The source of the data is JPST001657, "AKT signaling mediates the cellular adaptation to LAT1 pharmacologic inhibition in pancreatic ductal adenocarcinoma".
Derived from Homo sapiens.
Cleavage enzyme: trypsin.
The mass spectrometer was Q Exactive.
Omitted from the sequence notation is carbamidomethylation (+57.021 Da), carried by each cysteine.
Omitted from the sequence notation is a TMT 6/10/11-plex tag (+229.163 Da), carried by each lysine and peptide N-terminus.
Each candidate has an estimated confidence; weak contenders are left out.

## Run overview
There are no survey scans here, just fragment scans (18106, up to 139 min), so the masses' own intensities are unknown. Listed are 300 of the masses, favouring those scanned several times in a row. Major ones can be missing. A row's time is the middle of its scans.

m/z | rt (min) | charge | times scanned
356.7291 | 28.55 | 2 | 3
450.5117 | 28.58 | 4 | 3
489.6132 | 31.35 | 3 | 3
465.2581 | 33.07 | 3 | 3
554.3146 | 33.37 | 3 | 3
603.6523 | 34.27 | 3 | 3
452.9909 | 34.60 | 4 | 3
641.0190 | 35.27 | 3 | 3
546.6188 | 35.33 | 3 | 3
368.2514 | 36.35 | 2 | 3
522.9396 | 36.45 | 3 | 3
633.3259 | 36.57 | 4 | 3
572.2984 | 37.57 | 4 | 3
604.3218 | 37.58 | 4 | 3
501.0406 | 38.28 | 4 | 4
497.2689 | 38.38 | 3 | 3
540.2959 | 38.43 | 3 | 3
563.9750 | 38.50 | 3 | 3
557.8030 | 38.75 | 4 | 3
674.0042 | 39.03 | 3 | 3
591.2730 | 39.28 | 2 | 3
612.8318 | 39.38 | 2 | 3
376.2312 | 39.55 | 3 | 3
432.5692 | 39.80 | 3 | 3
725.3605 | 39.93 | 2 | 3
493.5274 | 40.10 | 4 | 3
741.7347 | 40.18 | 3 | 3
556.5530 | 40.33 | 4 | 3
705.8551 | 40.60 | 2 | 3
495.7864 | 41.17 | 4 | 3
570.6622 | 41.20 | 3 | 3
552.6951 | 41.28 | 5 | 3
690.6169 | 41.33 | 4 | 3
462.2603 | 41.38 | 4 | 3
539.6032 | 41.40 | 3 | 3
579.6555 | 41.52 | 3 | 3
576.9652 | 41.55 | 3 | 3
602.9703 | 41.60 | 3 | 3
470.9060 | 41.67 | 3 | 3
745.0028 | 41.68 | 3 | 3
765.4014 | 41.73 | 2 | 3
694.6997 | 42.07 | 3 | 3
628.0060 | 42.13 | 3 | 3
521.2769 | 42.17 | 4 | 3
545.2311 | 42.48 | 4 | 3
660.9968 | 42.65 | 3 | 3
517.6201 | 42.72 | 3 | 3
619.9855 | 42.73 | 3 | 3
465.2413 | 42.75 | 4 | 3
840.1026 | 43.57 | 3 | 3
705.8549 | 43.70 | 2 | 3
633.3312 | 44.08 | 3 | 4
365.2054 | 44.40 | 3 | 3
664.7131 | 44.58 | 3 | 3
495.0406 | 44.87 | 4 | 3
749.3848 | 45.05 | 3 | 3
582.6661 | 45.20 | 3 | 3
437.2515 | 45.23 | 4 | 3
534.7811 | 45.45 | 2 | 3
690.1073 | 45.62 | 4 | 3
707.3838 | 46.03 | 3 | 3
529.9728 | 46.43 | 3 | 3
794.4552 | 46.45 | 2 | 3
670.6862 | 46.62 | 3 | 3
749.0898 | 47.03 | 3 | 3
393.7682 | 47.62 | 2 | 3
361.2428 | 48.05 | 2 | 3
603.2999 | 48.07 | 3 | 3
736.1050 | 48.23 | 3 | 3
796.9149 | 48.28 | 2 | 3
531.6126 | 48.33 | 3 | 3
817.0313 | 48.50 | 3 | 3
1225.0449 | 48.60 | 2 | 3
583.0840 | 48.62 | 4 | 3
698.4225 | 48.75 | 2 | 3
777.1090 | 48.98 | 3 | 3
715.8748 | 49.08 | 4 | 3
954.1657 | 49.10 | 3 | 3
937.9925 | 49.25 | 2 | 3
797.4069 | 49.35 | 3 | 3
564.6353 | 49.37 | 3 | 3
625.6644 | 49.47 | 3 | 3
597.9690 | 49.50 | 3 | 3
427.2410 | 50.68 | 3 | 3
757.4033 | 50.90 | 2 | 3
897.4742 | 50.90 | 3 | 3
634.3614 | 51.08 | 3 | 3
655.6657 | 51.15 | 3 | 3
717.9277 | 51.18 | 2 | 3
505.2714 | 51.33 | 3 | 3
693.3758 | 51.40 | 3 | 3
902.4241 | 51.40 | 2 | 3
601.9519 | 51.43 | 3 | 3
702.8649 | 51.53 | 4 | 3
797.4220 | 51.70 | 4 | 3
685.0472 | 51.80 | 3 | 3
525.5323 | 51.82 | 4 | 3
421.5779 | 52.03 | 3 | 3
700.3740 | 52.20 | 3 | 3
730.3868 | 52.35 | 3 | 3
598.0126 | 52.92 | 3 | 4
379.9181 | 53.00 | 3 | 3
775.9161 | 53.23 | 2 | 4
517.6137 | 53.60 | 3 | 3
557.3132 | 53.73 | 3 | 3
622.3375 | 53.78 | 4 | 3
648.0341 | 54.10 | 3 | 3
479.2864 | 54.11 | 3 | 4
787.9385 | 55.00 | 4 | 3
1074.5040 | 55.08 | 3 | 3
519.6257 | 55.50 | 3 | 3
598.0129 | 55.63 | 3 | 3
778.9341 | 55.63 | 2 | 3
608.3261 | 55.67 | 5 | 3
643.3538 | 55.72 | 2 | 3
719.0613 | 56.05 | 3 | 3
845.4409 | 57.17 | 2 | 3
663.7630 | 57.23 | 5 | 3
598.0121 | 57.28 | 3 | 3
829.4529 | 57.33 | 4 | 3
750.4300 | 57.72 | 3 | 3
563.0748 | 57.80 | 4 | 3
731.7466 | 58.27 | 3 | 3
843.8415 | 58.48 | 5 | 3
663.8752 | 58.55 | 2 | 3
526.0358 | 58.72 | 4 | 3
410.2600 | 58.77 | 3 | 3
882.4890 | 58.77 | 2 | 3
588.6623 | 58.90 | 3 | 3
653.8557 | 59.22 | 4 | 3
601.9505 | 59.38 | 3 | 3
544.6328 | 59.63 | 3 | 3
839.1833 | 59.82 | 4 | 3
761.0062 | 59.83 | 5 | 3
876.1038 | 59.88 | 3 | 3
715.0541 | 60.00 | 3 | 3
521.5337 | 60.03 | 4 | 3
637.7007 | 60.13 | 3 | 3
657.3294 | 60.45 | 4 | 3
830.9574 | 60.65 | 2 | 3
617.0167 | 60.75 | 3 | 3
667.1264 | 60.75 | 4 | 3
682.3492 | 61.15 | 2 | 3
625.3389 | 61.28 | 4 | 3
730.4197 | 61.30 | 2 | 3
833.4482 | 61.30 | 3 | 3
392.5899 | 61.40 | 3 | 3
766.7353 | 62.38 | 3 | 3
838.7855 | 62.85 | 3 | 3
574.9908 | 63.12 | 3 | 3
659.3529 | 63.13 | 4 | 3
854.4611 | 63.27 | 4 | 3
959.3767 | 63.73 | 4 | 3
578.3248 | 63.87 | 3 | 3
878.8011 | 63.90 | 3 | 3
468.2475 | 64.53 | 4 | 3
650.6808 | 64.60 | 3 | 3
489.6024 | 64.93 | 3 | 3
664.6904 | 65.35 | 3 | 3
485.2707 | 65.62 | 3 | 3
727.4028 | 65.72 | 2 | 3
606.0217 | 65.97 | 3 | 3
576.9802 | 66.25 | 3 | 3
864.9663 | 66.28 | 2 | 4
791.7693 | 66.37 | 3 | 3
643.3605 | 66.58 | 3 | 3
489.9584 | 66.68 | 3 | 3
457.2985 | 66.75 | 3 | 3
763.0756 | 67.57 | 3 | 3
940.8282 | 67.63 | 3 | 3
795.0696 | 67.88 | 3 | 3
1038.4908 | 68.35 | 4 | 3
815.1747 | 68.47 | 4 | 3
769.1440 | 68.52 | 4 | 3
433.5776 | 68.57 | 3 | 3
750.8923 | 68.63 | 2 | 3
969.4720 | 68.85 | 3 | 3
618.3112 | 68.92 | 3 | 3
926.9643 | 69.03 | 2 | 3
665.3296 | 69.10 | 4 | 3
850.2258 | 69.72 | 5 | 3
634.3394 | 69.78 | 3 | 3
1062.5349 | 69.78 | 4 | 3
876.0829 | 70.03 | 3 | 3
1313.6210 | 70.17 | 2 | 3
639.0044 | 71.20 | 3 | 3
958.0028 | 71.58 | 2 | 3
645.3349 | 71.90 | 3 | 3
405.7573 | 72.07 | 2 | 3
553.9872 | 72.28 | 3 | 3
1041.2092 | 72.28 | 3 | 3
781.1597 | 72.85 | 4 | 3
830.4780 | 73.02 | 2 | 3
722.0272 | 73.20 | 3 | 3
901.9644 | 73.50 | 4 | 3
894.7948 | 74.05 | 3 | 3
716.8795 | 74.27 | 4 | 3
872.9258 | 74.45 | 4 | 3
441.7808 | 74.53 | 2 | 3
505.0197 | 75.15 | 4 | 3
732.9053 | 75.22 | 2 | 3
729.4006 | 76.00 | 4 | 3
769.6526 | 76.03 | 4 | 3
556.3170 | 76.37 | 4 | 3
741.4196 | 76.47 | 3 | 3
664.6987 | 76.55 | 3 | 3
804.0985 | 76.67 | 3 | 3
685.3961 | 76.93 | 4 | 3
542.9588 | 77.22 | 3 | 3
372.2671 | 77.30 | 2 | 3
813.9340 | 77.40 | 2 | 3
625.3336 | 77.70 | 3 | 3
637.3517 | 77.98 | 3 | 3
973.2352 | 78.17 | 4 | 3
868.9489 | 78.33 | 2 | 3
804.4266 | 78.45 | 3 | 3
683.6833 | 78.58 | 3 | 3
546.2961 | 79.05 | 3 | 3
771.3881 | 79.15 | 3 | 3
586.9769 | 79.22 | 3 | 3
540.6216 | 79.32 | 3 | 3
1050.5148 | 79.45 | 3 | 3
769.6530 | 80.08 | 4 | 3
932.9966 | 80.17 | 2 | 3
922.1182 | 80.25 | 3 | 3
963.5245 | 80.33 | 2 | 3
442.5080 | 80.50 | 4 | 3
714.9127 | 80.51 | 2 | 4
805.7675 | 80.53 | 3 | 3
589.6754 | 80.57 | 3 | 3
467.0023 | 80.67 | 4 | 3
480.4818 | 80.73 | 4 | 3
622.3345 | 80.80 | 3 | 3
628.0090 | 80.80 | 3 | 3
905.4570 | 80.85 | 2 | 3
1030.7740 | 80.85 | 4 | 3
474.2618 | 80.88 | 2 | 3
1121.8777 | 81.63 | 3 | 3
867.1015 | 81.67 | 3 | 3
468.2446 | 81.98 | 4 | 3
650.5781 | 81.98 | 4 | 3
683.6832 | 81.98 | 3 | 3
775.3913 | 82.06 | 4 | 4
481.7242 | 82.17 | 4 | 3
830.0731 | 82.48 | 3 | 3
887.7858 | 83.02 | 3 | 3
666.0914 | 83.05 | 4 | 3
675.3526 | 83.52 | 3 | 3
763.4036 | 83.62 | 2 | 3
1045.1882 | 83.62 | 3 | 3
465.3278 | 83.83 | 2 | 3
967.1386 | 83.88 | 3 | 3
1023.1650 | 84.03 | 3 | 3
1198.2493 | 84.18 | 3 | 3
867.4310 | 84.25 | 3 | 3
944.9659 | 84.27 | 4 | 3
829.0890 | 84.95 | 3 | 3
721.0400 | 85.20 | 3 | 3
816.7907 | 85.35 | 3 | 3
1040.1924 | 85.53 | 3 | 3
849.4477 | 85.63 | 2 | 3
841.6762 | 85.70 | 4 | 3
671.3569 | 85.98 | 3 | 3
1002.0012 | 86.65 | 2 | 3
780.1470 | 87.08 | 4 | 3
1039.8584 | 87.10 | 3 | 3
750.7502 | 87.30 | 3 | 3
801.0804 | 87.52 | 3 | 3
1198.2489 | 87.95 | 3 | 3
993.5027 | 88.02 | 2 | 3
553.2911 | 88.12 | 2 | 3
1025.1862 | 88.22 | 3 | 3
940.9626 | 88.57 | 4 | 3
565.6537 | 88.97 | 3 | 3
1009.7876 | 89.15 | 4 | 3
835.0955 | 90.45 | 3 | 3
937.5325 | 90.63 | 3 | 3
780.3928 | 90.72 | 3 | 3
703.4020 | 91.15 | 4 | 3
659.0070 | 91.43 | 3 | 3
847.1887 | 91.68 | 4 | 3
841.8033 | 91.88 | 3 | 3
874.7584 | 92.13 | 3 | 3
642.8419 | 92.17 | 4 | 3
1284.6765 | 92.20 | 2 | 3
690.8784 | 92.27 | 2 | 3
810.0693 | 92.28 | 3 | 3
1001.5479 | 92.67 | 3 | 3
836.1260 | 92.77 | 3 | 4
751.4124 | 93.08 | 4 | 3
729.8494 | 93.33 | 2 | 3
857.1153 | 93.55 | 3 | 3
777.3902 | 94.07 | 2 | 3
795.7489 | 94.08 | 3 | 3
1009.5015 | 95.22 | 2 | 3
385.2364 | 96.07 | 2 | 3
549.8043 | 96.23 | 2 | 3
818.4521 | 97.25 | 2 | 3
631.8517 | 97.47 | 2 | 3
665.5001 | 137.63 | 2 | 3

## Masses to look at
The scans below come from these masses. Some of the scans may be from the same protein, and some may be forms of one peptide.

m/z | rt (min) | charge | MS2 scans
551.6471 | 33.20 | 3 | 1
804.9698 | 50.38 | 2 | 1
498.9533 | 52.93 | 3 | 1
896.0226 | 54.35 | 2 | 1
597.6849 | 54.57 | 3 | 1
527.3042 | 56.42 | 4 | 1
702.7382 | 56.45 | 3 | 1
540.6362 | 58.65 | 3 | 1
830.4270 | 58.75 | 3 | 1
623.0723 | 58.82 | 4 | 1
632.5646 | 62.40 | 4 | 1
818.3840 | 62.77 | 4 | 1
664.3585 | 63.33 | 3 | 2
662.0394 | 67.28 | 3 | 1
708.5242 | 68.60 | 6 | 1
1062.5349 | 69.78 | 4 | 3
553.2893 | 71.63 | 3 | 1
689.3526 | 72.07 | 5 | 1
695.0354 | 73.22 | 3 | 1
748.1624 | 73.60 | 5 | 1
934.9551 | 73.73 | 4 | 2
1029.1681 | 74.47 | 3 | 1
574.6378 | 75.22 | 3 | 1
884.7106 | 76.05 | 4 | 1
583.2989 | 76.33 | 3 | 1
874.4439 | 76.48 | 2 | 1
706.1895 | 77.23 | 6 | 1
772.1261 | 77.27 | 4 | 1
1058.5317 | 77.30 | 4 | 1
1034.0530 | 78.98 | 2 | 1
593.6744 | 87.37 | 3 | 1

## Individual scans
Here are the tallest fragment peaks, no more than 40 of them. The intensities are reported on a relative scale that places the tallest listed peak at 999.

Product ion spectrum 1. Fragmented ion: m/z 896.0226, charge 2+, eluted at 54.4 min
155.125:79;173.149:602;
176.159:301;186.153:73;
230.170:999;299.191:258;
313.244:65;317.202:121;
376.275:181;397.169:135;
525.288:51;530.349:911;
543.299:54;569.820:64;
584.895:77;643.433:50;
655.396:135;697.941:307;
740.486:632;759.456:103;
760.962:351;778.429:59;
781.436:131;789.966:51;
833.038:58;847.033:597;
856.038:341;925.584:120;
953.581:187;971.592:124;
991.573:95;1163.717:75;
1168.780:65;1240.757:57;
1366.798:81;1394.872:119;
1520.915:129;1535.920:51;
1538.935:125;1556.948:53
Peak identities:
376.28  y_1
530.35  y_3
643.43  y_4
740.49  y_5
1168.78  y_7
584.90  y_7^2+
1394.87  y_9
697.94  y_9^2+
397.17  b_1
525.29  b_3-98
953.58  b_5-98
1163.72  b_7-98
847.03  precursor-98^2+
655.40  int. PEAK
230.17  tag ion
Candidate: S(ph)PEAKPLPGK, almost certain
From: 28S rRNA (cytosine(4447)-C(5))-methyltransferase (NOP2, P46087)

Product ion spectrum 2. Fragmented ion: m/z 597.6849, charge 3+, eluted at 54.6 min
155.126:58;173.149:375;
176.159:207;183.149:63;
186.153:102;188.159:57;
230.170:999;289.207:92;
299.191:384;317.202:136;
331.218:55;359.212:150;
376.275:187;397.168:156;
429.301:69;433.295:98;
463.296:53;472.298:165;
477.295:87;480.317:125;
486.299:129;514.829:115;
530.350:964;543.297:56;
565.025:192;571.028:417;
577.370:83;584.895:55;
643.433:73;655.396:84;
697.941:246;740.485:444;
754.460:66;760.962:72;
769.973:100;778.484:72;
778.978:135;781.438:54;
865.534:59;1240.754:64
Same neutral mass as scan 1, in a different charge state and at about the same time. Shared peaks include scan 1's b_1, y_1, y_3, y_4, y_5, y_7^2+ and y_9^2+.
Peak identities:
376.28  y_1
433.30  y_2
530.35  y_3
643.43  y_4
740.49  y_5
584.90  y_7^2+
697.94  y_9^2+
397.17  b_1
477.30  b_5-98^2+
565.03  precursor-98^3+
655.40  int. PEAK
865.53  int. PEAKPL
230.17  tag ion
Candidate: S(ph)PEAKPLPGK, almost certain
From: 28S rRNA (cytosine(4447)-C(5))-methyltransferase (NOP2, P46087)

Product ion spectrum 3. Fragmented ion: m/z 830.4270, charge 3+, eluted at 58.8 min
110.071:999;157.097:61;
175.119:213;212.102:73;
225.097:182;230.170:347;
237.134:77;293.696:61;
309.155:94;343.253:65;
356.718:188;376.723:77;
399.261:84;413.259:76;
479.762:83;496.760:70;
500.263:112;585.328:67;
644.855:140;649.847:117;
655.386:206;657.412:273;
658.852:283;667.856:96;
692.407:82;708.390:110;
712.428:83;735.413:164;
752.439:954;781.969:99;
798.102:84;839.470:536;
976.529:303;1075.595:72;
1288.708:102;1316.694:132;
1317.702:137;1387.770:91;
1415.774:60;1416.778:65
Peak identities:
175.12  y_1
655.39  y_6
752.44  y_7
376.72  y_7^2+
839.47  y_8
976.53  y_9
1075.60  y_10
343.25  b_1
293.70  b_3^2+
735.41  y_7-17
479.76  y_9-18^2+
712.43  b_5-98
356.72  b_5-98^2+
413.26  b_6-98^2+
496.76  b_7-18^2+
1316.69  b_11-98
658.85  b_11-98^2+
1415.77  b_12-98
708.39  b_12-98^2+
157.10  int. VG
212.10  int. PN
225.10  int. HS
237.13  int. VH
309.16  int. PPN
110.07  H immonium
230.17  tag ion
1317.70  b_11-98 M+1
1416.78  b_12-98 M+1
Candidate: LSRGS(ph)ISSTSEVHSPPNVGLR, highly likely; or LS(ph)RGSISSTSEVHSPPNVGLR, less likely
The peaks do not settle the modification site.
From: PH-interacting protein (PHIP, Q8WWQ0)

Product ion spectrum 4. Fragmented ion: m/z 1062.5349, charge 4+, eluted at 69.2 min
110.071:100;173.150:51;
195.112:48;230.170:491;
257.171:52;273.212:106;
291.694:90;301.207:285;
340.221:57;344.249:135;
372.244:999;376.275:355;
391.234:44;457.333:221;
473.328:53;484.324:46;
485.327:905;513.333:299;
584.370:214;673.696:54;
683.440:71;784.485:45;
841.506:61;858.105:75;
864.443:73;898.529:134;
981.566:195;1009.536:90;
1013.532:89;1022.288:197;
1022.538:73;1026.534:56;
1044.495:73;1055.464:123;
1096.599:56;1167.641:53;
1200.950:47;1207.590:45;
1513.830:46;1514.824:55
Peak identities:
376.28  y_1
513.33  y_2
257.17  y_2^2+
584.37  y_3
683.44  y_4
784.49  y_5
841.51  y_6
898.53  y_7
301.21  b_1
372.24  b_2
485.33  b_3
981.57  y_8-64
1513.83  y_13-64
1009.54  b_16-98^2+
273.21  a_1
344.25  a_2
457.33  a_3
195.11  int. PP
391.23  int. PPPV
110.07  H immonium
230.17  tag ion
1514.82  y_13-64 M+1
Candidate: AAIPPPVYEEQDRPRS(ph)PTGPSNSFLANM(ox)GGTVAHK as its M+1 isotope, about even; or AAIPPPVYEEQDRPRS(ph)PTGPSN(deam)SFLANM(ox)GGTVAHK, less likely; or AAIPPPVYEEQDRPRS(ph)PTGPSNSFLAN(deam)M(ox)GGTVAHK, less likely
The 1 Da shift has two readings: isotope or deamidation.
From: Splicing factor 45 (RBM17, Q96I25), if the peptide is right

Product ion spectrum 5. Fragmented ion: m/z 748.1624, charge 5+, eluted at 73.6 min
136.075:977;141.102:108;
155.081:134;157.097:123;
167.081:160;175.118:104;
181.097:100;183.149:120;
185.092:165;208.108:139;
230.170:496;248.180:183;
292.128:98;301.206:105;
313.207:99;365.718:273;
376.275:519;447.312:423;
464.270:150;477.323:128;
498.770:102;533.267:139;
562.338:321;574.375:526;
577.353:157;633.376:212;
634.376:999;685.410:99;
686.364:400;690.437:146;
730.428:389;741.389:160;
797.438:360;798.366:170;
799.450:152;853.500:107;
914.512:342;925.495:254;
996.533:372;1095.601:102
Peak identities:
376.28  y_1
447.31  y_2
562.34  y_3
633.38  y_4
730.43  y_5
365.72  y_5^2+
914.51  y_7
301.21  b_1
464.27  b_2
577.35  b_3
634.38  b_4
797.44  b_5
925.50  b_6
996.53  b_7
1095.60  b_8
799.45  y_6-18
155.08  int. PG
157.10  int. PS-28
167.08  int. PS-18
185.09  int. PS
292.13  int. YQ
136.08  Y immonium
230.17  tag ion
Candidate: AYLGYQAVPSGSSGSLSTSSSSSPPGT(ph)PSPADAK, less likely; or AYLGYQAVPSGSSGSLSTSSSSS(ph)PPGTPSPADAK, less likely; or AYLGYQAVPS(ph)GSSGSLSTSSSSSPPGTPSPADAK, less likely; or AYLGYQAVPSGS(ph)SGSLSTSSSSSPPGTPSPADAK, less likely
The peaks do not settle the modification site.
From: CCAAT/enhancer-binding protein beta (CEBPB, P17676), if the peptide is right

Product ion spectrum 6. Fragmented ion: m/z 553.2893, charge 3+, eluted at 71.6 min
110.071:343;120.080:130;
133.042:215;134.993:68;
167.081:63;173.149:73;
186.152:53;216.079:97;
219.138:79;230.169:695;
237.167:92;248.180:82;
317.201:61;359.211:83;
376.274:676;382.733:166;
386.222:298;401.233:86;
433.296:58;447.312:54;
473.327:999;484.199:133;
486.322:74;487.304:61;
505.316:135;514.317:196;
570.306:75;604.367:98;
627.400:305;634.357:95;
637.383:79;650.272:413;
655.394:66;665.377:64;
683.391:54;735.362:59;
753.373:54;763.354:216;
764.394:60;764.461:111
Peak identities:
376.27  y_1
473.33  y_2
237.17  y_2^2+
604.37  y_3
764.39  y_4
317.20  b_1
484.20  b_2
386.22  b_2-98
570.31  b_4-98
650.27  b_4-18
683.39  b_5-98
763.35  b_5-18
133.04  C(cam) immonium
230.17  tag ion
Candidate: SS(ph)PSIICMPK, almost certain
From: CCR4-NOT transcription complex subunit 2 (CNOT2, Q9NZN8)

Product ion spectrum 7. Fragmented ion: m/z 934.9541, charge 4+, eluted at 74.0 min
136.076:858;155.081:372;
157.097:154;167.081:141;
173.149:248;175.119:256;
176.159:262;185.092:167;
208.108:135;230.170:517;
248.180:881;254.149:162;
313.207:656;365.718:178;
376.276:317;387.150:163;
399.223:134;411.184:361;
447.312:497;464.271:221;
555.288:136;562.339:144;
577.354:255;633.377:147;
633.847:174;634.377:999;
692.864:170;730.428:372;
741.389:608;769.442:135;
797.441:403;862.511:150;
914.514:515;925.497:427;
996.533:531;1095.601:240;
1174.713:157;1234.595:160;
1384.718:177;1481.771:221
Peak identities:
376.28  y_1
447.31  y_2
562.34  y_3
633.38  y_4
730.43  y_5
365.72  y_5^2+
914.51  y_7
633.85  y_11^2+
464.27  b_2
577.35  b_3
634.38  b_4
797.44  b_5
925.50  b_6
996.53  b_7
1095.60  b_8
769.44  a_5
155.08  int. PG
157.10  int. PS-28
167.08  int. PS-18
185.09  int. PS
136.08  Y immonium
230.17  tag ion
Candidate: AYLGYQAVPSGSSGSLSTSSSSS(ph)PPGTPSPADAK, less likely; or AYLGYQAVPS(ph)GSSGSLSTSSSSSPPGTPSPADAK, less likely; or AYLGYQAVPSGS(ph)SGSLSTSSSSSPPGTPSPADAK, less likely; or AYLGYQAVPSGSSGS(ph)LSTSSSSSPPGTPSPADAK, less likely
The peaks do not settle the modification site.
From: CCAAT/enhancer-binding protein beta (CEBPB, P17676), if the peptide is right

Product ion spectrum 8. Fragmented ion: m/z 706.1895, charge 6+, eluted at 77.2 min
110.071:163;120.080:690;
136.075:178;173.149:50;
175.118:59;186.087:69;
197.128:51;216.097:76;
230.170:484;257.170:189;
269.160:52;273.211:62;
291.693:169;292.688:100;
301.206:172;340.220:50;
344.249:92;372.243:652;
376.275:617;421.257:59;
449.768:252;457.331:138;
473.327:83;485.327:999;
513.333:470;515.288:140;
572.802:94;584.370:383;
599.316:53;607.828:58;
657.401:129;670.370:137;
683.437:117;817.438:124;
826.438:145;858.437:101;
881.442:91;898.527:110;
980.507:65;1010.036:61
Peak identities:
376.28  y_1
513.33  y_2
257.17  y_2^2+
584.37  y_3
292.69  y_3^2+
683.44  y_4
421.26  y_6^2+
898.53  y_7
449.77  y_7^2+
515.29  y_8^2+
607.83  y_10^2+
301.21  b_1
372.24  b_2
485.33  b_3
599.32  y_10-17^2+
273.21  a_1
344.25  a_2
457.33  a_3
186.09  int. AN
197.13  int. PV
216.10  int. GGT
110.07  H immonium
120.08  F immonium
136.08  Y immonium
230.17  tag ion
Candidate: AAIPPPVYEEQDRPRS(ph)PTGPSNSFLANMGGTVAHK as its M+2 isotope, less likely; or AAIPPPVY(ph)EEQDRPRSPTGPSNSFLAN(deam)MGGTVAHK as its M+1 isotope, less likely; or AAIPPPVY(ph)EEQDRPRSPTGPSNSFLANMGGTVAHK as its M+2 isotope, less likely; or AAIPPPVYEEQDRPRSPTGPSNS(ph)FLANMGGTVAHK as its M+2 isotope, less likely
From: Splicing factor 45 (RBM17, Q96I25), if the peptide is right

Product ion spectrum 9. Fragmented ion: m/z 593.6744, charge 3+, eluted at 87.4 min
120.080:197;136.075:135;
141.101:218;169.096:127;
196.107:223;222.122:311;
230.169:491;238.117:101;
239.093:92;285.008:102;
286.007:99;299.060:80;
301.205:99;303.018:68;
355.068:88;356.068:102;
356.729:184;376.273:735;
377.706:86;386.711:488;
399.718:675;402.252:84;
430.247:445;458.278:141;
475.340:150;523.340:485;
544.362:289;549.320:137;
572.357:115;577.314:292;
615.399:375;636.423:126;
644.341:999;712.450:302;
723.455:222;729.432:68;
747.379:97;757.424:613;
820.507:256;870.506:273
Peak identities:
376.27  y_1
475.34  y_2
458.28  b_2
644.34  b_4
757.42  b_5
870.51  b_6
544.36  y_3-98
615.40  y_4-98
712.45  y_5-98
356.73  y_5-98^2+
729.43  a_5
230.17  tag ion
Candidate: LDADLLVPAS(ph)VK, almost certain
From: PH-interacting protein (PHIP, Q8WWQ0)

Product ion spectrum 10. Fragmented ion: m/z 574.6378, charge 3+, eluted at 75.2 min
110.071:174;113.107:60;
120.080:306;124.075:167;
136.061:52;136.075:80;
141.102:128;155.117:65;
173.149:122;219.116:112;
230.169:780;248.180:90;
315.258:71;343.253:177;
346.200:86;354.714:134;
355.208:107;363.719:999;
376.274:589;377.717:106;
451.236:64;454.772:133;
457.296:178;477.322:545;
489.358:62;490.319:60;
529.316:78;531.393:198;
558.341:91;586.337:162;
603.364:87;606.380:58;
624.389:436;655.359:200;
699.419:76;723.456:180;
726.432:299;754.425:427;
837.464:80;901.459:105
Peak identities:
376.27  y_1
477.32  y_2
624.39  y_3
723.46  y_4
343.25  b_1
457.30  b_2
586.34  b_3
606.38  y_3-18
655.36  b_4-98
754.43  b_5-98
901.46  b_6-98
315.26  a_1
558.34  a_3
120.08  F immonium
230.17  tag ion
Candidate: LNES(ph)VM(ox)VFTK, almost certain
From: E3 ubiquitin-protein ligase RAD18 (RAD18, Q9NS91)

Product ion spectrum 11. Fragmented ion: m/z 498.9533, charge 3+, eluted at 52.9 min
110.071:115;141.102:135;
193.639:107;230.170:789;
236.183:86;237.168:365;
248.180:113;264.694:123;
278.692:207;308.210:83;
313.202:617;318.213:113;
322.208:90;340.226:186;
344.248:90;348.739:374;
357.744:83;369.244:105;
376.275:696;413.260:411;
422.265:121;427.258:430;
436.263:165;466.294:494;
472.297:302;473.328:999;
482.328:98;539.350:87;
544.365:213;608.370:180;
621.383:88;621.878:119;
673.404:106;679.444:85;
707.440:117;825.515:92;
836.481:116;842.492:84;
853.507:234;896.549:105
Peak identities:
376.28  y_1
473.33  y_2
237.17  y_2^2+
544.37  y_3
673.40  y_4
193.64  b_1^2+
278.69  b_3^2+
482.33  b_2-17
539.35  b_3-17
313.20  b_4-98^2+
853.51  b_6-98
427.26  b_6-98^2+
466.29  precursor-98^3+
230.17  tag ion
Candidate: RLGS(ph)VEAPK, almost certain
From: 28S rRNA (cytosine(4447)-C(5))-methyltransferase (NOP2, P46087)

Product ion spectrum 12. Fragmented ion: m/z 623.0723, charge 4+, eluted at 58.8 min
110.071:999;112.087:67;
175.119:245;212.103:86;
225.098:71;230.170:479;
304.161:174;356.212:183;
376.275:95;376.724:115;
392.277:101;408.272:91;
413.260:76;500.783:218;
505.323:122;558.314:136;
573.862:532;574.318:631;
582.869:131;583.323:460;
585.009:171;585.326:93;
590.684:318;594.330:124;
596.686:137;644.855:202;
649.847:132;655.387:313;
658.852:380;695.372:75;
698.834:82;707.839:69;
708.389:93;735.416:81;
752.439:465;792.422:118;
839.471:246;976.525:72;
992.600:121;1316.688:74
Peak identities:
175.12  y_1
655.39  y_6
752.44  y_7
376.72  y_7^2+
839.47  y_8
976.53  y_9
707.84  b_11^2+
735.42  y_7-17
413.26  b_6-98^2+
594.33  b_10-98^2+
1316.69  b_11-98
658.85  b_11-98^2+
698.83  b_11-18^2+
708.39  b_12-98^2+
212.10  int. PN
225.10  int. HS
110.07  H immonium
112.09  R-17 immonium
230.17  tag ion
Candidate: LS(ph)RGSISSTSEVHSPPNVGLR, about even; or LSRGS(ph)ISSTSEVHSPPNVGLR, less likely
The peaks do not settle the modification site.
From: PH-interacting protein (PHIP, Q8WWQ0), if the peptide is right

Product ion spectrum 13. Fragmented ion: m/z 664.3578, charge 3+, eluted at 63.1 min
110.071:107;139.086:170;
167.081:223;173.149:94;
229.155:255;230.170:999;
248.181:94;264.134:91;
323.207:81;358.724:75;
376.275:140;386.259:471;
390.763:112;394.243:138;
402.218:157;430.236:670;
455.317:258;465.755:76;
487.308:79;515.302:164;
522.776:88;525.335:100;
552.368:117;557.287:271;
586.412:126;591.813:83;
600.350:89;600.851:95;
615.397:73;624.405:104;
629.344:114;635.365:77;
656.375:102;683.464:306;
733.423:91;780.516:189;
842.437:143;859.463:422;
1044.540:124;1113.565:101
Peak identities:
229.16  y_2
586.41  y_3
683.46  y_4
780.52  y_5
390.76  y_5^2+
859.46  b_6
430.24  b_6^2+
465.76  b_7^2+
1044.54  b_8
522.78  b_8^2+
525.34  b_3-17
656.38  b_4-17
842.44  b_6-17
1113.57  b_9-98
557.29  b_9-98^2+
455.32  int. PK
552.37  int. PPK
230.17  tag ion
Candidate: RVGMADANS(ph)PPKPL, almost certain
From: DNA (cytosine-5)-methyltransferase 1 (DNMT1, P26358)

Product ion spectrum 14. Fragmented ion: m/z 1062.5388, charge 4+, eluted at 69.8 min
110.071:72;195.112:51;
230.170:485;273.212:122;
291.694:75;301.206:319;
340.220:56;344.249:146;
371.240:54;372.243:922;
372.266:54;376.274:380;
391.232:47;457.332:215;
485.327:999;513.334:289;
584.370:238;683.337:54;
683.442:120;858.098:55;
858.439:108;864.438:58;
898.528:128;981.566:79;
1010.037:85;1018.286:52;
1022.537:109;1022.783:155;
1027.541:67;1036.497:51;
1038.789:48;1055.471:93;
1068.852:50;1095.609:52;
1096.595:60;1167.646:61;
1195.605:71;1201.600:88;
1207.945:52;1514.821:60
Peak identities:
376.27  y_1
513.33  y_2
584.37  y_3
683.44  y_4
898.53  y_7
301.21  b_1
372.24  b_2
485.33  b_3
981.57  y_8-64
1095.61  y_9-64
273.21  a_1
344.25  a_2
457.33  a_3
195.11  int. PP
391.23  int. PPPV
683.34  int. PPPVYE
110.07  H immonium
230.17  tag ion
Candidate: AAIPPPVYEEQDRPRS(ph)PTGPSNSFLANM(ox)GGTVAHK as its M+1 isotope, about even; or AAIPPPVYEEQDRPRSPTGPS(ph)NSFLANM(ox)GGTVAHK as its M+1 isotope, less likely; or AAIPPPVYEEQDRPRSPTGPSNS(ph)FLANM(ox)GGTVAHK as its M+1 isotope, less likely; or AAIPPPVYEEQDRPRSPT(ph)GPSNSFLANM(ox)GGTVAHK as its M+1 isotope, less likely
The peaks do not settle the modification site.
From: Splicing factor 45 (RBM17, Q96I25), if the peptide is right

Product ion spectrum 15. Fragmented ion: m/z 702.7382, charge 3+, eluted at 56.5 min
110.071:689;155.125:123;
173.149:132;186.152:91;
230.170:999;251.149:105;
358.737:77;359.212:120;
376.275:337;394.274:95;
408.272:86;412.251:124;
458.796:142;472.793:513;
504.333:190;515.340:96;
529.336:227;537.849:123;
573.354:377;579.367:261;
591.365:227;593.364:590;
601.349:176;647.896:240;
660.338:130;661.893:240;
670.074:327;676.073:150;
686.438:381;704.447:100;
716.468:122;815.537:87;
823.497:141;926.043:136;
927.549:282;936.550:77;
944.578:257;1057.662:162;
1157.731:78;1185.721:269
Peak identities:
376.28  y_1
504.33  y_2
359.21  b_1
716.47  b_2
358.74  b_2^2+
815.54  b_3
408.27  b_3^2+
944.58  b_4
472.79  b_4^2+
1057.66  b_5
529.34  b_5^2+
1185.72  b_6
593.36  b_6^2+
661.89  b_7^2+
573.35  y_3-98
686.44  y_4-98
823.50  y_5-98
412.25  y_5-98^2+
927.55  b_4-17
1157.73  a_6
670.07  precursor-98^3+
251.15  int. HI
110.07  H immonium
230.17  tag ion
Candidate: EKVELQHIS(ph)QK, almost certain
From: Protein DBF4 homolog A (DBF4, Q9UBU7)

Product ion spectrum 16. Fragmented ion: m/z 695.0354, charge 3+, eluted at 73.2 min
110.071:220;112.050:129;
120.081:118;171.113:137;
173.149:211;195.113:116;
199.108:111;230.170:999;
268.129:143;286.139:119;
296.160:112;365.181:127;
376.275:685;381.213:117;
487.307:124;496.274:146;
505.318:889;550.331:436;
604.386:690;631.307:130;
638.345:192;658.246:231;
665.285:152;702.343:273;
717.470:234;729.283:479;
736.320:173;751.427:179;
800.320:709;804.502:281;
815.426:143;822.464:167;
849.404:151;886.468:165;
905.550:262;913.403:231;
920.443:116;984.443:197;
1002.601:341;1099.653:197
Peak identities:
376.28  y_1
505.32  y_2
604.39  y_3
717.47  y_4
804.50  y_5
905.55  y_6
1002.60  y_7
1099.65  y_8
550.33  y_8^2+
658.25  b_4
729.28  b_5
800.32  b_6
913.40  b_7
984.44  b_8
487.31  y_2-18
631.31  b_5-98
665.29  b_5-64
702.34  b_6-98
736.32  b_6-64
815.43  b_7-98
849.40  b_7-64
886.47  b_8-98
920.44  b_8-64
171.11  int. PT-28
195.11  int. PP
199.11  int. PT
268.13  int. PTS-18
286.14  int. PTS
296.16  int. PPT
496.27  int. PPTSL
230.17  tag ion
Candidate: S(ph)M(ox)GGAAIAPPTSLVEK, almost certain
From: Splicing factor 45 (RBM17, Q96I25)

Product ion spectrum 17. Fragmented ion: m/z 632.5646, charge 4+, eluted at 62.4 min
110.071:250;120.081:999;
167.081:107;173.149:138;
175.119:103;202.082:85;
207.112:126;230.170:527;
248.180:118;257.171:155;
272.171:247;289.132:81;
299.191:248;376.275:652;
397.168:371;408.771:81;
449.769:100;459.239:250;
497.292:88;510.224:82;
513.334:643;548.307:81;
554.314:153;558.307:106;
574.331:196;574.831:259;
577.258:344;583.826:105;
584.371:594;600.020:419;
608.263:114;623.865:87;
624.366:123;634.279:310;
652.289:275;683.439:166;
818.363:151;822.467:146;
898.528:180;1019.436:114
Peak identities:
376.28  y_1
513.33  y_2
257.17  y_2^2+
584.37  y_3
683.44  y_4
898.53  y_7
449.77  y_7^2+
397.17  b_1
652.29  b_4
497.29  b_3-98
577.26  b_3-18
554.31  b_4-98
634.28  b_4-18
818.36  b_6-18
1019.44  b_8-18
202.08  int. SN
110.07  H immonium
120.08  F immonium
230.17  tag ion
Candidate: S(ph)PTGPSNSFLANM(ox)GGTVAHK, highly likely
From: Splicing factor 45 (RBM17, Q96I25)

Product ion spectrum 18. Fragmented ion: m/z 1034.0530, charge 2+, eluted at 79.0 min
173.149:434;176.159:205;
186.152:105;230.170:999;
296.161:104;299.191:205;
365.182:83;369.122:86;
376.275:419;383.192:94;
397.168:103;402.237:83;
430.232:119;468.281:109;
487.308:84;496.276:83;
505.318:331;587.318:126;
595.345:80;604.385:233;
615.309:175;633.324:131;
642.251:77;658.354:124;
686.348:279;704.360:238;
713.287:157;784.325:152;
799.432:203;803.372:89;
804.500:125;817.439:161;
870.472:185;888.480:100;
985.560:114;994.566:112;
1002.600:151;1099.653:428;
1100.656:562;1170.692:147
Against scan 16, the neutral mass is about 15.99 Da lighter. Shared peaks include that scan's y_1, y_2, y_3, y_5, y_7 and y_8. Moved by the same mass: that scan's b_4 to 642.25, b_5 to 713.29, b_6 to 784.33.
Peak identities:
376.28  y_1
505.32  y_2
604.39  y_3
804.50  y_5
1002.60  y_7
1099.65  y_8
1170.69  y_9
397.17  b_1
642.25  b_4
713.29  b_5
784.33  b_6
487.31  y_2-18
430.23  b_2-98
615.31  b_5-98
686.35  b_6-98
799.43  b_7-98
870.47  b_8-98
296.16  int. PPT
383.19  int. PPTS
496.28  int. PPTSL
595.35  int. PPTSLV
230.17  tag ion
1100.66  y_8 M+1
Candidate: S(ph)MGGAAIAPPTSLVEK, almost certain
From: Splicing factor 45 (RBM17, Q96I25)

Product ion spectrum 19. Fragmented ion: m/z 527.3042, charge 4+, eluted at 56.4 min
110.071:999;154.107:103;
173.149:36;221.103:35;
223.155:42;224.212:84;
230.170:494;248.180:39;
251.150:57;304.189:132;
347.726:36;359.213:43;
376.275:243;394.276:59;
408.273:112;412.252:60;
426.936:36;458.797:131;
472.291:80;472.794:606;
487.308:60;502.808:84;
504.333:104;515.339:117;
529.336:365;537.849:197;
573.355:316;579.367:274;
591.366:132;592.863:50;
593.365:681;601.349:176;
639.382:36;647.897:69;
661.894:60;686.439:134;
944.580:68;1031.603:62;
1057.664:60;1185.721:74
Same neutral mass as scan 15, in a different charge state and at about the same time. Recurring here: scan 15's b_4^2+, b_5, b_5^2+, b_6, b_6^2+, b_7^2+, y_1 and y_2.
Peak identities:
376.28  y_1
504.33  y_2
359.21  b_1
408.27  b_3^2+
944.58  b_4
472.79  b_4^2+
1057.66  b_5
529.34  b_5^2+
1185.72  b_6
593.37  b_6^2+
661.89  b_7^2+
487.31  y_2-17
573.36  y_3-98
686.44  y_4-98
412.25  y_5-98^2+
502.81  precursor-98^4+
223.16  int. HI-28
251.15  int. HI
110.07  H immonium
230.17  tag ion
Candidate: EKVELQHIS(ph)QK, almost certain
From: Protein DBF4 homolog A (DBF4, Q9UBU7)

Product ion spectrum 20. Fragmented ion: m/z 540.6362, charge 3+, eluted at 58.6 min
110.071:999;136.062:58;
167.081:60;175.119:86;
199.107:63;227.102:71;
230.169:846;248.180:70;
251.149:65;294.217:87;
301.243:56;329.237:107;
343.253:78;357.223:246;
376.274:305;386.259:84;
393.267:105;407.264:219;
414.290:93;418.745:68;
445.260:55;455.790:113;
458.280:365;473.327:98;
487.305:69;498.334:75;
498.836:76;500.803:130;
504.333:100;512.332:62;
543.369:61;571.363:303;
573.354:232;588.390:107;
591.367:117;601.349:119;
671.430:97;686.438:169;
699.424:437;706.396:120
Against scan 19, this peptide measures about 486.30 Da lighter. Recurring here: scan 19's y_1 and y_2. Moved by the same mass, divided by the ion's charge: that scan's b_4 to 458.28 (b_2 here), b_5 to 571.36 (b_3 here), b_6 to 699.42 (b_4 here), b_7^2+ to 418.75 (b_5^2+ here).
Peak identities:
376.27  y_1
504.33  y_2
329.24  b_1
458.28  b_2
571.36  b_3
699.42  b_4
418.75  b_5^2+
487.31  y_2-17
573.35  y_3-98
686.44  y_4-98
301.24  a_1
543.37  a_3
671.43  a_4
251.15  int. HI
110.07  H immonium
230.17  tag ion
Candidate: VELQHIS(ph)QK, almost certain
From: Protein DBF4 homolog A (DBF4, Q9UBU7)

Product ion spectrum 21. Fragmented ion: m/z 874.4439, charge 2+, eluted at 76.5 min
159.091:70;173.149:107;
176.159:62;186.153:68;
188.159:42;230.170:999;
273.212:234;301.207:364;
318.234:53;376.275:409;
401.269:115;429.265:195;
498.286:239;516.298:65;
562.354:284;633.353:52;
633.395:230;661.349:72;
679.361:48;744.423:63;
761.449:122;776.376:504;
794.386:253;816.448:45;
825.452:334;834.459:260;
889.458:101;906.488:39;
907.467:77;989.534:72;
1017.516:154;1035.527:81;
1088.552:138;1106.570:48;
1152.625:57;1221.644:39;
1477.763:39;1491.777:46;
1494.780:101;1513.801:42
Peak identities:
376.28  y_1
562.35  y_2
633.40  y_3
761.45  y_4
1152.63  y_7
301.21  b_1
429.27  b_2
744.42  y_4-17
1221.64  y_8-98
498.29  b_3-98
661.35  b_4-98
776.38  b_5-98
889.46  b_6-98
1017.52  b_7-98
1088.55  b_8-98
273.21  a_1
401.27  a_2
825.45  precursor-98^2+
159.09  W immonium
230.17  tag ion
Candidate: AQS(ph)YDIQAWK, almost certain
From: PH-interacting protein (PHIP, Q8WWQ0)

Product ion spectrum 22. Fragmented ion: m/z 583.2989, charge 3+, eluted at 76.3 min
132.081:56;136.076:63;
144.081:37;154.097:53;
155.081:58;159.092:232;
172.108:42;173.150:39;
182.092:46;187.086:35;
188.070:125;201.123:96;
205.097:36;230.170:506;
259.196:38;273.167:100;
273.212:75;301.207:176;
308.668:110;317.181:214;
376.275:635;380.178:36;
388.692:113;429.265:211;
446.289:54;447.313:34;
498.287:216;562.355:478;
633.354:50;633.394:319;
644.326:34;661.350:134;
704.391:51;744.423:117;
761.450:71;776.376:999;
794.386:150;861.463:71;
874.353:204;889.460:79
The same neutral mass as scan 21, in a different charge state and at about the same time. Recurring here: that scan's b_1, b_2, y_1, y_2, y_3 and y_4.
Peak identities:
376.28  y_1
562.36  y_2
633.39  y_3
761.45  y_4
301.21  b_1
429.27  b_2
874.35  b_5
273.17  y_2-17^2+
744.42  y_4-17
498.29  b_3-98
661.35  b_4-98
776.38  b_5-98
889.46  b_6-98
273.21  a_1
136.08  Y immonium
159.09  W immonium
230.17  tag ion
Candidate: AQS(ph)YDIQAWK, almost certain
From: PH-interacting protein (PHIP, Q8WWQ0)

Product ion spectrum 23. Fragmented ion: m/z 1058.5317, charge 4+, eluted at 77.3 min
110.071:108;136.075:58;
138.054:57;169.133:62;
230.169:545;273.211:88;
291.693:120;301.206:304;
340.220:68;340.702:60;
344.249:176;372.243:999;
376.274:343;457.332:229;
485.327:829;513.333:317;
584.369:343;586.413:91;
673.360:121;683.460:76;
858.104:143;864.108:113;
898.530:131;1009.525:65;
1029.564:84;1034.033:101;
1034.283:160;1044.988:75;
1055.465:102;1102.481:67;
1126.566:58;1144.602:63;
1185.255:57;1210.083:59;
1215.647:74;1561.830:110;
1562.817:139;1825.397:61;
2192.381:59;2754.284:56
Peak identities:
376.27  y_1
513.33  y_2
584.37  y_3
898.53  y_7
1029.56  y_8
1561.83  y_13
1009.53  y_18^2+
301.21  b_1
372.24  b_2
485.33  b_3
273.21  a_1
344.25  a_2
457.33  a_3
110.07  H immonium
136.08  Y immonium
230.17  tag ion
Candidate: AAIPPPVYEEQDRPRS(ph)PTGPSNSFLANMGGTVAHK as its M+1 isotope, about even; or AAIPPPVY(ph)EEQDRPRSPTGPSNSFLAN(deam)MGGTVAHK, less likely; or AAIPPPVY(ph)EEQDRPRSPTGPSNSFLANMGGTVAHK as its M+1 isotope, less likely
From: Splicing factor 45 (RBM17, Q96I25), if the peptide is right

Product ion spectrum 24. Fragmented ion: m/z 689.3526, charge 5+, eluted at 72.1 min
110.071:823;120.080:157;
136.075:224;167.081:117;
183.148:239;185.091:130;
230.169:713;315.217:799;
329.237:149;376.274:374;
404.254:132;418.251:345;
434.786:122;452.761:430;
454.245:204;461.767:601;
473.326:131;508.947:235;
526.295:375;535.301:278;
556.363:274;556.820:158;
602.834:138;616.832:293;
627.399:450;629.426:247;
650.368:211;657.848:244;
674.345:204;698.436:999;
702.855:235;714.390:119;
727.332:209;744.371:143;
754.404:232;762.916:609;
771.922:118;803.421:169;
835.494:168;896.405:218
Peak identities:
376.27  y_1
629.43  y_3
315.22  y_3^2+
329.24  b_1
556.36  b_3
627.40  b_4
698.44  b_5
835.49  b_6
418.25  b_6^2+
461.77  b_7^2+
535.30  b_8^2+
616.83  b_9^2+
674.35  b_10^2+
702.86  b_11^2+
434.79  y_5-98^2+
556.82  y_7-98^2+
657.85  y_9-98^2+
714.39  y_10-98^2+
762.92  y_11-98^2+
452.76  b_7-18^2+
526.30  b_8-18^2+
744.37  b_12-18^2+
110.07  H immonium
120.08  F immonium
136.08  Y immonium
230.17  tag ion
Candidate: VINAAHSFYN(deam)GTTTLPISDEDRT(ph)PRK, highly likely
From: GMP synthase [glutamine-hydrolyzing] (GMPS, P49915)

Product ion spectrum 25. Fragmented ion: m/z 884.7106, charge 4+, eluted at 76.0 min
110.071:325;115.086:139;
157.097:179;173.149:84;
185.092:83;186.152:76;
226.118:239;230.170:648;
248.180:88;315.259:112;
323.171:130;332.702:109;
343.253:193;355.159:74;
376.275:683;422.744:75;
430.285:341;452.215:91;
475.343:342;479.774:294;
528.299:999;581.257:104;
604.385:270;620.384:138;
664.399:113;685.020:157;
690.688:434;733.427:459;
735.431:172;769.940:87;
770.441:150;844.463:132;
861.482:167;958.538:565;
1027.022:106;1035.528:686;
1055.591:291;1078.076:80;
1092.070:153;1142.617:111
Peak identities:
376.28  y_1
475.34  y_2
604.39  y_3
733.43  y_4
861.48  y_5
958.54  y_6
479.77  y_6^2+
1055.59  y_7
528.30  y_7^2+
1142.62  y_8
343.25  b_1
430.29  b_2
664.40  b_4
332.70  b_4^2+
735.43  b_5
620.38  b_7^2+
844.46  y_5-17
769.94  b_10-98^2+
1035.53  b_15-98^2+
1092.07  b_16-98^2+
315.26  a_1
157.10  int. SP-28
185.09  int. SP
226.12  int. PQ
323.17  int. PPQ
355.16  int. PQE
452.22  int. PPQE
581.26  int. PPQEE
110.07  H immonium
230.17  tag ion
770.44  b_10-98^2+ M+1
Candidate: LSPHAFKTES(ph)GEETDLISPPQEEVK, about even; or LSPHAFKT(ph)ESGEETDLISPPQEEVK, about even; or LSPHAFKTESGEET(ph)DLISPPQEEVK, less likely
The peaks do not settle the modification site.
From: Trans-Golgi network integral membrane protein 2 (TGOLN2, O43493)

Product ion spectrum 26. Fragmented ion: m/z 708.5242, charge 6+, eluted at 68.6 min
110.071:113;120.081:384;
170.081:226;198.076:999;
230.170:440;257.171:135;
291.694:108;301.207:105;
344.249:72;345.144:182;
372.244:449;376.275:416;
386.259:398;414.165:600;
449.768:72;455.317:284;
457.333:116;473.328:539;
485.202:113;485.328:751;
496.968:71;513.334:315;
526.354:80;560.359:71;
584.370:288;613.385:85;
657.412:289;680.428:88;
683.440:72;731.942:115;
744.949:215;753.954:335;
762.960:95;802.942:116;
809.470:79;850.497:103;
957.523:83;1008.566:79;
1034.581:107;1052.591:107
Peak identities:
376.28  y_1
513.33  y_2
257.17  y_2^2+
584.37  y_3
683.44  y_4
449.77  y_7^2+
301.21  b_1
372.24  b_2
485.33  b_3
344.25  a_2
457.33  a_3
110.07  H immonium
120.08  F immonium
230.17  tag ion
Candidate: AAIPPPVY(ph)EEQDRPRSPTGPSNSFLANM(ox)GGTVAHK, less likely; or AAIPPPVYEEQDRPRS(ph)PTGPSNSFLANM(ox)GGTVAHK, less likely
The peaks do not settle the modification site.
From: Splicing factor 45 (RBM17, Q96I25), if the peptide is right

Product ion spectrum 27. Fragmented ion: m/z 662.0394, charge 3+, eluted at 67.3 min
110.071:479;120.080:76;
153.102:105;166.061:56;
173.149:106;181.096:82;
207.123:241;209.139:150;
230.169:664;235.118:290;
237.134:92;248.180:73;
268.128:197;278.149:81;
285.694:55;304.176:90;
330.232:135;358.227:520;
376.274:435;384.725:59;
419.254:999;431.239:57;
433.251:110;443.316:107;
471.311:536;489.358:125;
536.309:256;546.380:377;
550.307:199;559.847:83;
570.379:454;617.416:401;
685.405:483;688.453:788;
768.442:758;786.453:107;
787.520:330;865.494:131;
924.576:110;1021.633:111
Peak identities:
376.27  y_1
489.36  y_2
546.38  y_3
617.42  y_4
688.45  y_5
787.52  y_6
924.58  y_7
1021.63  y_8
559.85  y_9^2+
358.23  b_1
471.31  b_2
570.38  b_3
685.41  b_4
768.44  b_5-98
865.49  b_6-98
550.31  b_8-98^2+
330.23  a_1
443.32  a_2
207.12  int. PH-28
209.14  int. HV-28
235.12  int. PH
237.13  int. HV
431.24  int. PPHV
110.07  H immonium
230.17  tag ion
Candidate: QIVDT(ph)PPHVAAGLK, almost certain
From: Splicing factor 45 (RBM17, Q96I25)

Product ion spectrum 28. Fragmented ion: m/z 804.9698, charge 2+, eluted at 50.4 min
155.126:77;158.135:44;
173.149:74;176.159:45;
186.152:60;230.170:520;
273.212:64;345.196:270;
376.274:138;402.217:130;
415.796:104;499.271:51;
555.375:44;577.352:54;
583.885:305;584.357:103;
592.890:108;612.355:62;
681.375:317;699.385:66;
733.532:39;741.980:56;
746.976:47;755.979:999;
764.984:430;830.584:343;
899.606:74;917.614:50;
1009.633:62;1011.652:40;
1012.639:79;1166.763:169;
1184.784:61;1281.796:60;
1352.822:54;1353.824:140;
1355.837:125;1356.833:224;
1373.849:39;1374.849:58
Peak identities:
376.27  y_1
733.53  y_2
830.58  y_3
345.20  b_1
402.22  b_2
499.27  b_3
612.36  b_4
899.61  y_4-98
555.38  y_6-98^2+
1166.76  y_7-98
583.89  y_7-98^2+
681.38  b_5-98
584.36  a_4
755.98  precursor-98^2+
230.17  tag ion
Candidate: DGPIS(ph)PKK, almost certain
From: PH-interacting protein (PHIP, Q8WWQ0)

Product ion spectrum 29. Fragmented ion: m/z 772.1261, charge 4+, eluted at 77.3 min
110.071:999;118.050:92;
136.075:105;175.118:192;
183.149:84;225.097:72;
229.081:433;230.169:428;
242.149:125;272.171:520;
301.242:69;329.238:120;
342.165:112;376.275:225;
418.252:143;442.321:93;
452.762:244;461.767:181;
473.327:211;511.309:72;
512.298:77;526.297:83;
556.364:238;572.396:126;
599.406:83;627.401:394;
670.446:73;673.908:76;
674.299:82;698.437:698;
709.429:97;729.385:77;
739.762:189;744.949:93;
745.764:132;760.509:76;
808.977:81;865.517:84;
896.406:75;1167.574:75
Peak identities:
175.12  y_1
272.17  y_2
329.24  b_1
442.32  b_2
556.36  b_3
627.40  b_4
698.44  b_5
418.25  b_6^2+
461.77  b_7^2+
511.31  y_4-98
1167.57  y_10-98
452.76  b_7-18^2+
526.30  b_8-18^2+
301.24  a_1
599.41  a_4
670.45  a_5
225.10  int. HS
110.07  H immonium
136.08  Y immonium
230.17  tag ion
Candidate: VINAAHSFYNGTTTLPISDEDRT(ph)PR as its M+1 isotope, more likely than not; or VINAAHSFYN(deam)GTTTLPIS(ph)DEDRTPR, less likely
From: GMP synthase [glutamine-hydrolyzing] (GMPS, P49915), if the peptide is right

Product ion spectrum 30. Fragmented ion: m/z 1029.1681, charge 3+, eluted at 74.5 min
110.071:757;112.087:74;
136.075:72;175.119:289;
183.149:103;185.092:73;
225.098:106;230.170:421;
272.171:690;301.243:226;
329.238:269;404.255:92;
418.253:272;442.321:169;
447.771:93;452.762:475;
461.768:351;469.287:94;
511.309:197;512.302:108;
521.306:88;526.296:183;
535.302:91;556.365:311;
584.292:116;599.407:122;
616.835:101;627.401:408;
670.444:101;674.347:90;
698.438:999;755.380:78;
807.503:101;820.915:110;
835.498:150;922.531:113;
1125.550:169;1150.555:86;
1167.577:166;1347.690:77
Against scan 24, the neutral mass is about 357.24 Da lighter. The peaks in common include scan 24's b_4, b_5, b_6, b_6^2+, b_7^2+, b_8^2+, b_9^2+ and b_10^2+.
Peak identities:
175.12  y_1
272.17  y_2
329.24  b_1
442.32  b_2
556.37  b_3
627.40  b_4
698.44  b_5
835.50  b_6
418.25  b_6^2+
922.53  b_7
461.77  b_7^2+
535.30  b_8^2+
616.84  b_9^2+
1347.69  b_10
674.35  b_10^2+
511.31  y_4-18
755.38  y_6-18
1167.58  y_10-98
584.29  y_10-98^2+
820.92  y_15-98^2+
452.76  b_7-18^2+
526.30  b_8-18^2+
301.24  a_1
599.41  a_4
670.44  a_5
807.50  a_6
225.10  int. HS
110.07  H immonium
112.09  R-17 immonium
136.08  Y immonium
230.17  tag ion
Candidate: VINAAHSFYN(deam)GTTTLPIS(ph)DEDRTPR, about even; or VINAAHSFYNGTTTLPISDEDRT(ph)PR as its M+1 isotope, less likely
From: GMP synthase [glutamine-hydrolyzing] (GMPS, P49915)

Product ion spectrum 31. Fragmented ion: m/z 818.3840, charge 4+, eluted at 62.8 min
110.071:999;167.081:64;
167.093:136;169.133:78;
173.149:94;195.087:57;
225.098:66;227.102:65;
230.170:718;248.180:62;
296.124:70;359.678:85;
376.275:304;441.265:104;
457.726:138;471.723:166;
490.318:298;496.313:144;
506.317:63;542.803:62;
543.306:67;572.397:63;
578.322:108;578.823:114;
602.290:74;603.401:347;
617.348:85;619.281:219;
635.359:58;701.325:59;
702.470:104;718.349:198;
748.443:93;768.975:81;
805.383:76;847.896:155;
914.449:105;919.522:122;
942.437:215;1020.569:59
Peak identities:
376.28  y_1
490.32  y_2
603.40  y_3
702.47  y_4
919.52  y_6
1020.57  y_7
718.35  b_4
359.68  b_4^2+
805.38  b_5
942.44  b_6
471.72  b_6^2+
701.33  b_4-17
619.28  b_9-98^2+
847.90  b_14-98^2+
914.45  a_6
167.09  int. GH-28
195.09  int. GH
225.10  int. SH
227.10  int. PE
110.07  H immonium
230.17  tag ion
Candidate: RCGDSHPES(ph)PVGFGHMSTTGCVLNK as its M+2 isotope, highly likely
From: Choline/ethanolaminephosphotransferase 1 (CEPT1, Q9Y6K0)

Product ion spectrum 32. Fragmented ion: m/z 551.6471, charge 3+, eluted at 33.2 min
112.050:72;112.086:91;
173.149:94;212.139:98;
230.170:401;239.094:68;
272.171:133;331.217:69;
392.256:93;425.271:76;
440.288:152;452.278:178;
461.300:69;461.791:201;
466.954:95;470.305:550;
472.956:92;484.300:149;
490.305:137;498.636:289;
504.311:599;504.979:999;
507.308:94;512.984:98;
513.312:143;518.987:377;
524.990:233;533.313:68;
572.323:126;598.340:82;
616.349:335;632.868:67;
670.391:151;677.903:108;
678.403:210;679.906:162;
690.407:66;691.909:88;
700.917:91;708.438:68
Peak identities:
272.17  y_2
470.31  y_6^2+
331.22  b_1
533.31  b_3
461.79  y_6-17^2+
616.35  b_4-98
518.99  precursor-98^3+
112.09  R-17 immonium
230.17  tag ion
Candidate: TTTT(ph)PGRKPR, highly likely
From: High mobility group protein HMG-I/HMG-Y (HMGA1, P17096)

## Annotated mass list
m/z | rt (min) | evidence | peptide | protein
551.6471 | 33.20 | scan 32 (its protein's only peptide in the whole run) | TTTT(ph)PGRKPR | HMGA1 (rests on one peptide)
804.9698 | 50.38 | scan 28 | DGPIS(ph)PKK | PHIP
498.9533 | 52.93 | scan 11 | RLGS(ph)VEAPK | NOP2
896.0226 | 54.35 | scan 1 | S(ph)PEAKPLPGK | NOP2
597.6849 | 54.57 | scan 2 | S(ph)PEAKPLPGK | NOP2
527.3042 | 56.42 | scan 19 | EKVELQHIS(ph)QK | DBF4
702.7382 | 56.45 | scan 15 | EKVELQHIS(ph)QK | DBF4
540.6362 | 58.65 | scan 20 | VELQHIS(ph)QK | DBF4
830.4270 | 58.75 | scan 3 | LSRGS(ph)ISSTSEVHSPPNVGLR (site uncertain) | PHIP
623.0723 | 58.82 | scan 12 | LS(ph)RGSISSTSEVHSPPNVGLR (only a guess) | PHIP, if the peptide is right
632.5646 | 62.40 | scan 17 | S(ph)PTGPSNSFLANM(ox)GGTVAHK | RBM17
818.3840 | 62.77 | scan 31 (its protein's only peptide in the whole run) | RCGDSHPES(ph)PVGFGHMSTTGCVLNK as its M+2 isotope | CEPT1 (rests on one peptide)
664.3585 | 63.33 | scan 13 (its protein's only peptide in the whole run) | RVGMADANS(ph)PPKPL | DNMT1 (rests on one peptide)
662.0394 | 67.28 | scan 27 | QIVDT(ph)PPHVAAGLK | RBM17
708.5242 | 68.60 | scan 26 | AAIPPPVY(ph)EEQDRPRSPTGPSNSFLANM(ox)GGTVAHK (only a guess) | RBM17, if the peptide is right
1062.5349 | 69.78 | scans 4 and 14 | AAIPPPVYEEQDRPRS(ph)PTGPSNSFLANM(ox)GGTVAHK as its M+1 isotope (uncertain) | RBM17, if the peptide is right
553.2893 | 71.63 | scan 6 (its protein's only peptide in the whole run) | SS(ph)PSIICMPK | CNOT2 (rests on one peptide)
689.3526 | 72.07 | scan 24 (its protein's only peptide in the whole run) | VINAAHSFYN(deam)GTTTLPISDEDRT(ph)PRK | GMPS (rests on one peptide)
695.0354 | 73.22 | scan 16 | S(ph)M(ox)GGAAIAPPTSLVEK | RBM17
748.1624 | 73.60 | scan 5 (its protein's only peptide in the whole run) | AYLGYQAVPSGSSGSLSTSSSSSPPGT(ph)PSPADAK (only a guess) | CEBPB, if the peptide is right (rests on one peptide)
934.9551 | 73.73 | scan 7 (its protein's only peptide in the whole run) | AYLGYQAVPSGSSGSLSTSSSSS(ph)PPGTPSPADAK (only a guess) | CEBPB, if the peptide is right (rests on one peptide)
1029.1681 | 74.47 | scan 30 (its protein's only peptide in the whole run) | VINAAHSFYN(deam)GTTTLPIS(ph)DEDRTPR (modification uncertain) | GMPS (rests on one peptide)
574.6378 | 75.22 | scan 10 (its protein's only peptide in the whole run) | LNES(ph)VM(ox)VFTK | RAD18 (rests on one peptide)
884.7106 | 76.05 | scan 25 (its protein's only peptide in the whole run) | LSPHAFKTES(ph)GEETDLISPPQEEVK (site uncertain) | TGOLN2 (rests on one peptide)
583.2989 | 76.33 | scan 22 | AQS(ph)YDIQAWK | PHIP
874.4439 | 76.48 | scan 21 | AQS(ph)YDIQAWK | PHIP
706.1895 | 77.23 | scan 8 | AAIPPPVYEEQDRPRS(ph)PTGPSNSFLANMGGTVAHK as its M+2 isotope (only a guess) | RBM17, if the peptide is right
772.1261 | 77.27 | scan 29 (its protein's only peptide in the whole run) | VINAAHSFYNGTTTLPISDEDRT(ph)PR as its M+1 isotope (uncertain) | GMPS, if the peptide is right (rests on one peptide)
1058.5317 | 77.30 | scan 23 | AAIPPPVYEEQDRPRS(ph)PTGPSNSFLANMGGTVAHK as its M+1 isotope (only a guess) | RBM17, if the peptide is right
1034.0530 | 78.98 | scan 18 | S(ph)MGGAAIAPPTSLVEK | RBM17
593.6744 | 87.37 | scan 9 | LDADLLVPAS(ph)VK | PHIP

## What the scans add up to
- Scans 1, 2 and 11: 2 peptides of 28S rRNA (cytosine(4447)-C(5))-methyltransferase (NOP2, P46087). These scans cover residues 55-63 and 67-76 of its 812 residues.
- Scans 3, 9, 21, 22 and 28: 4 peptides of PH-interacting protein (PHIP, Q8WWQ0). These scans cover residues 670-690, 907-914, 1313-1322 and 1725-1736 of its 1821 residues. Scan 12 may belong here too.
- Scans 15, 19 and 20: 2 peptides of Protein DBF4 homolog A (DBF4, Q9UBU7). These scans cover residues 373-383 of its 674 residues.
- Scans 16, 17, 18 and 27: 3 peptides of Splicing factor 45 (RBM17, Q96I25). These scans cover residues 67-80, 169-184 and 222-241 of its 401 residues. Scans 4, 8, 14, 23 and 26 may belong here too.
- Scans 24 and 30: 2 peptides of GMP synthase [glutamine-hydrolyzing] (GMPS, P49915). These scans cover residues 296-321 of its 693 residues. Scan 29 may belong here too.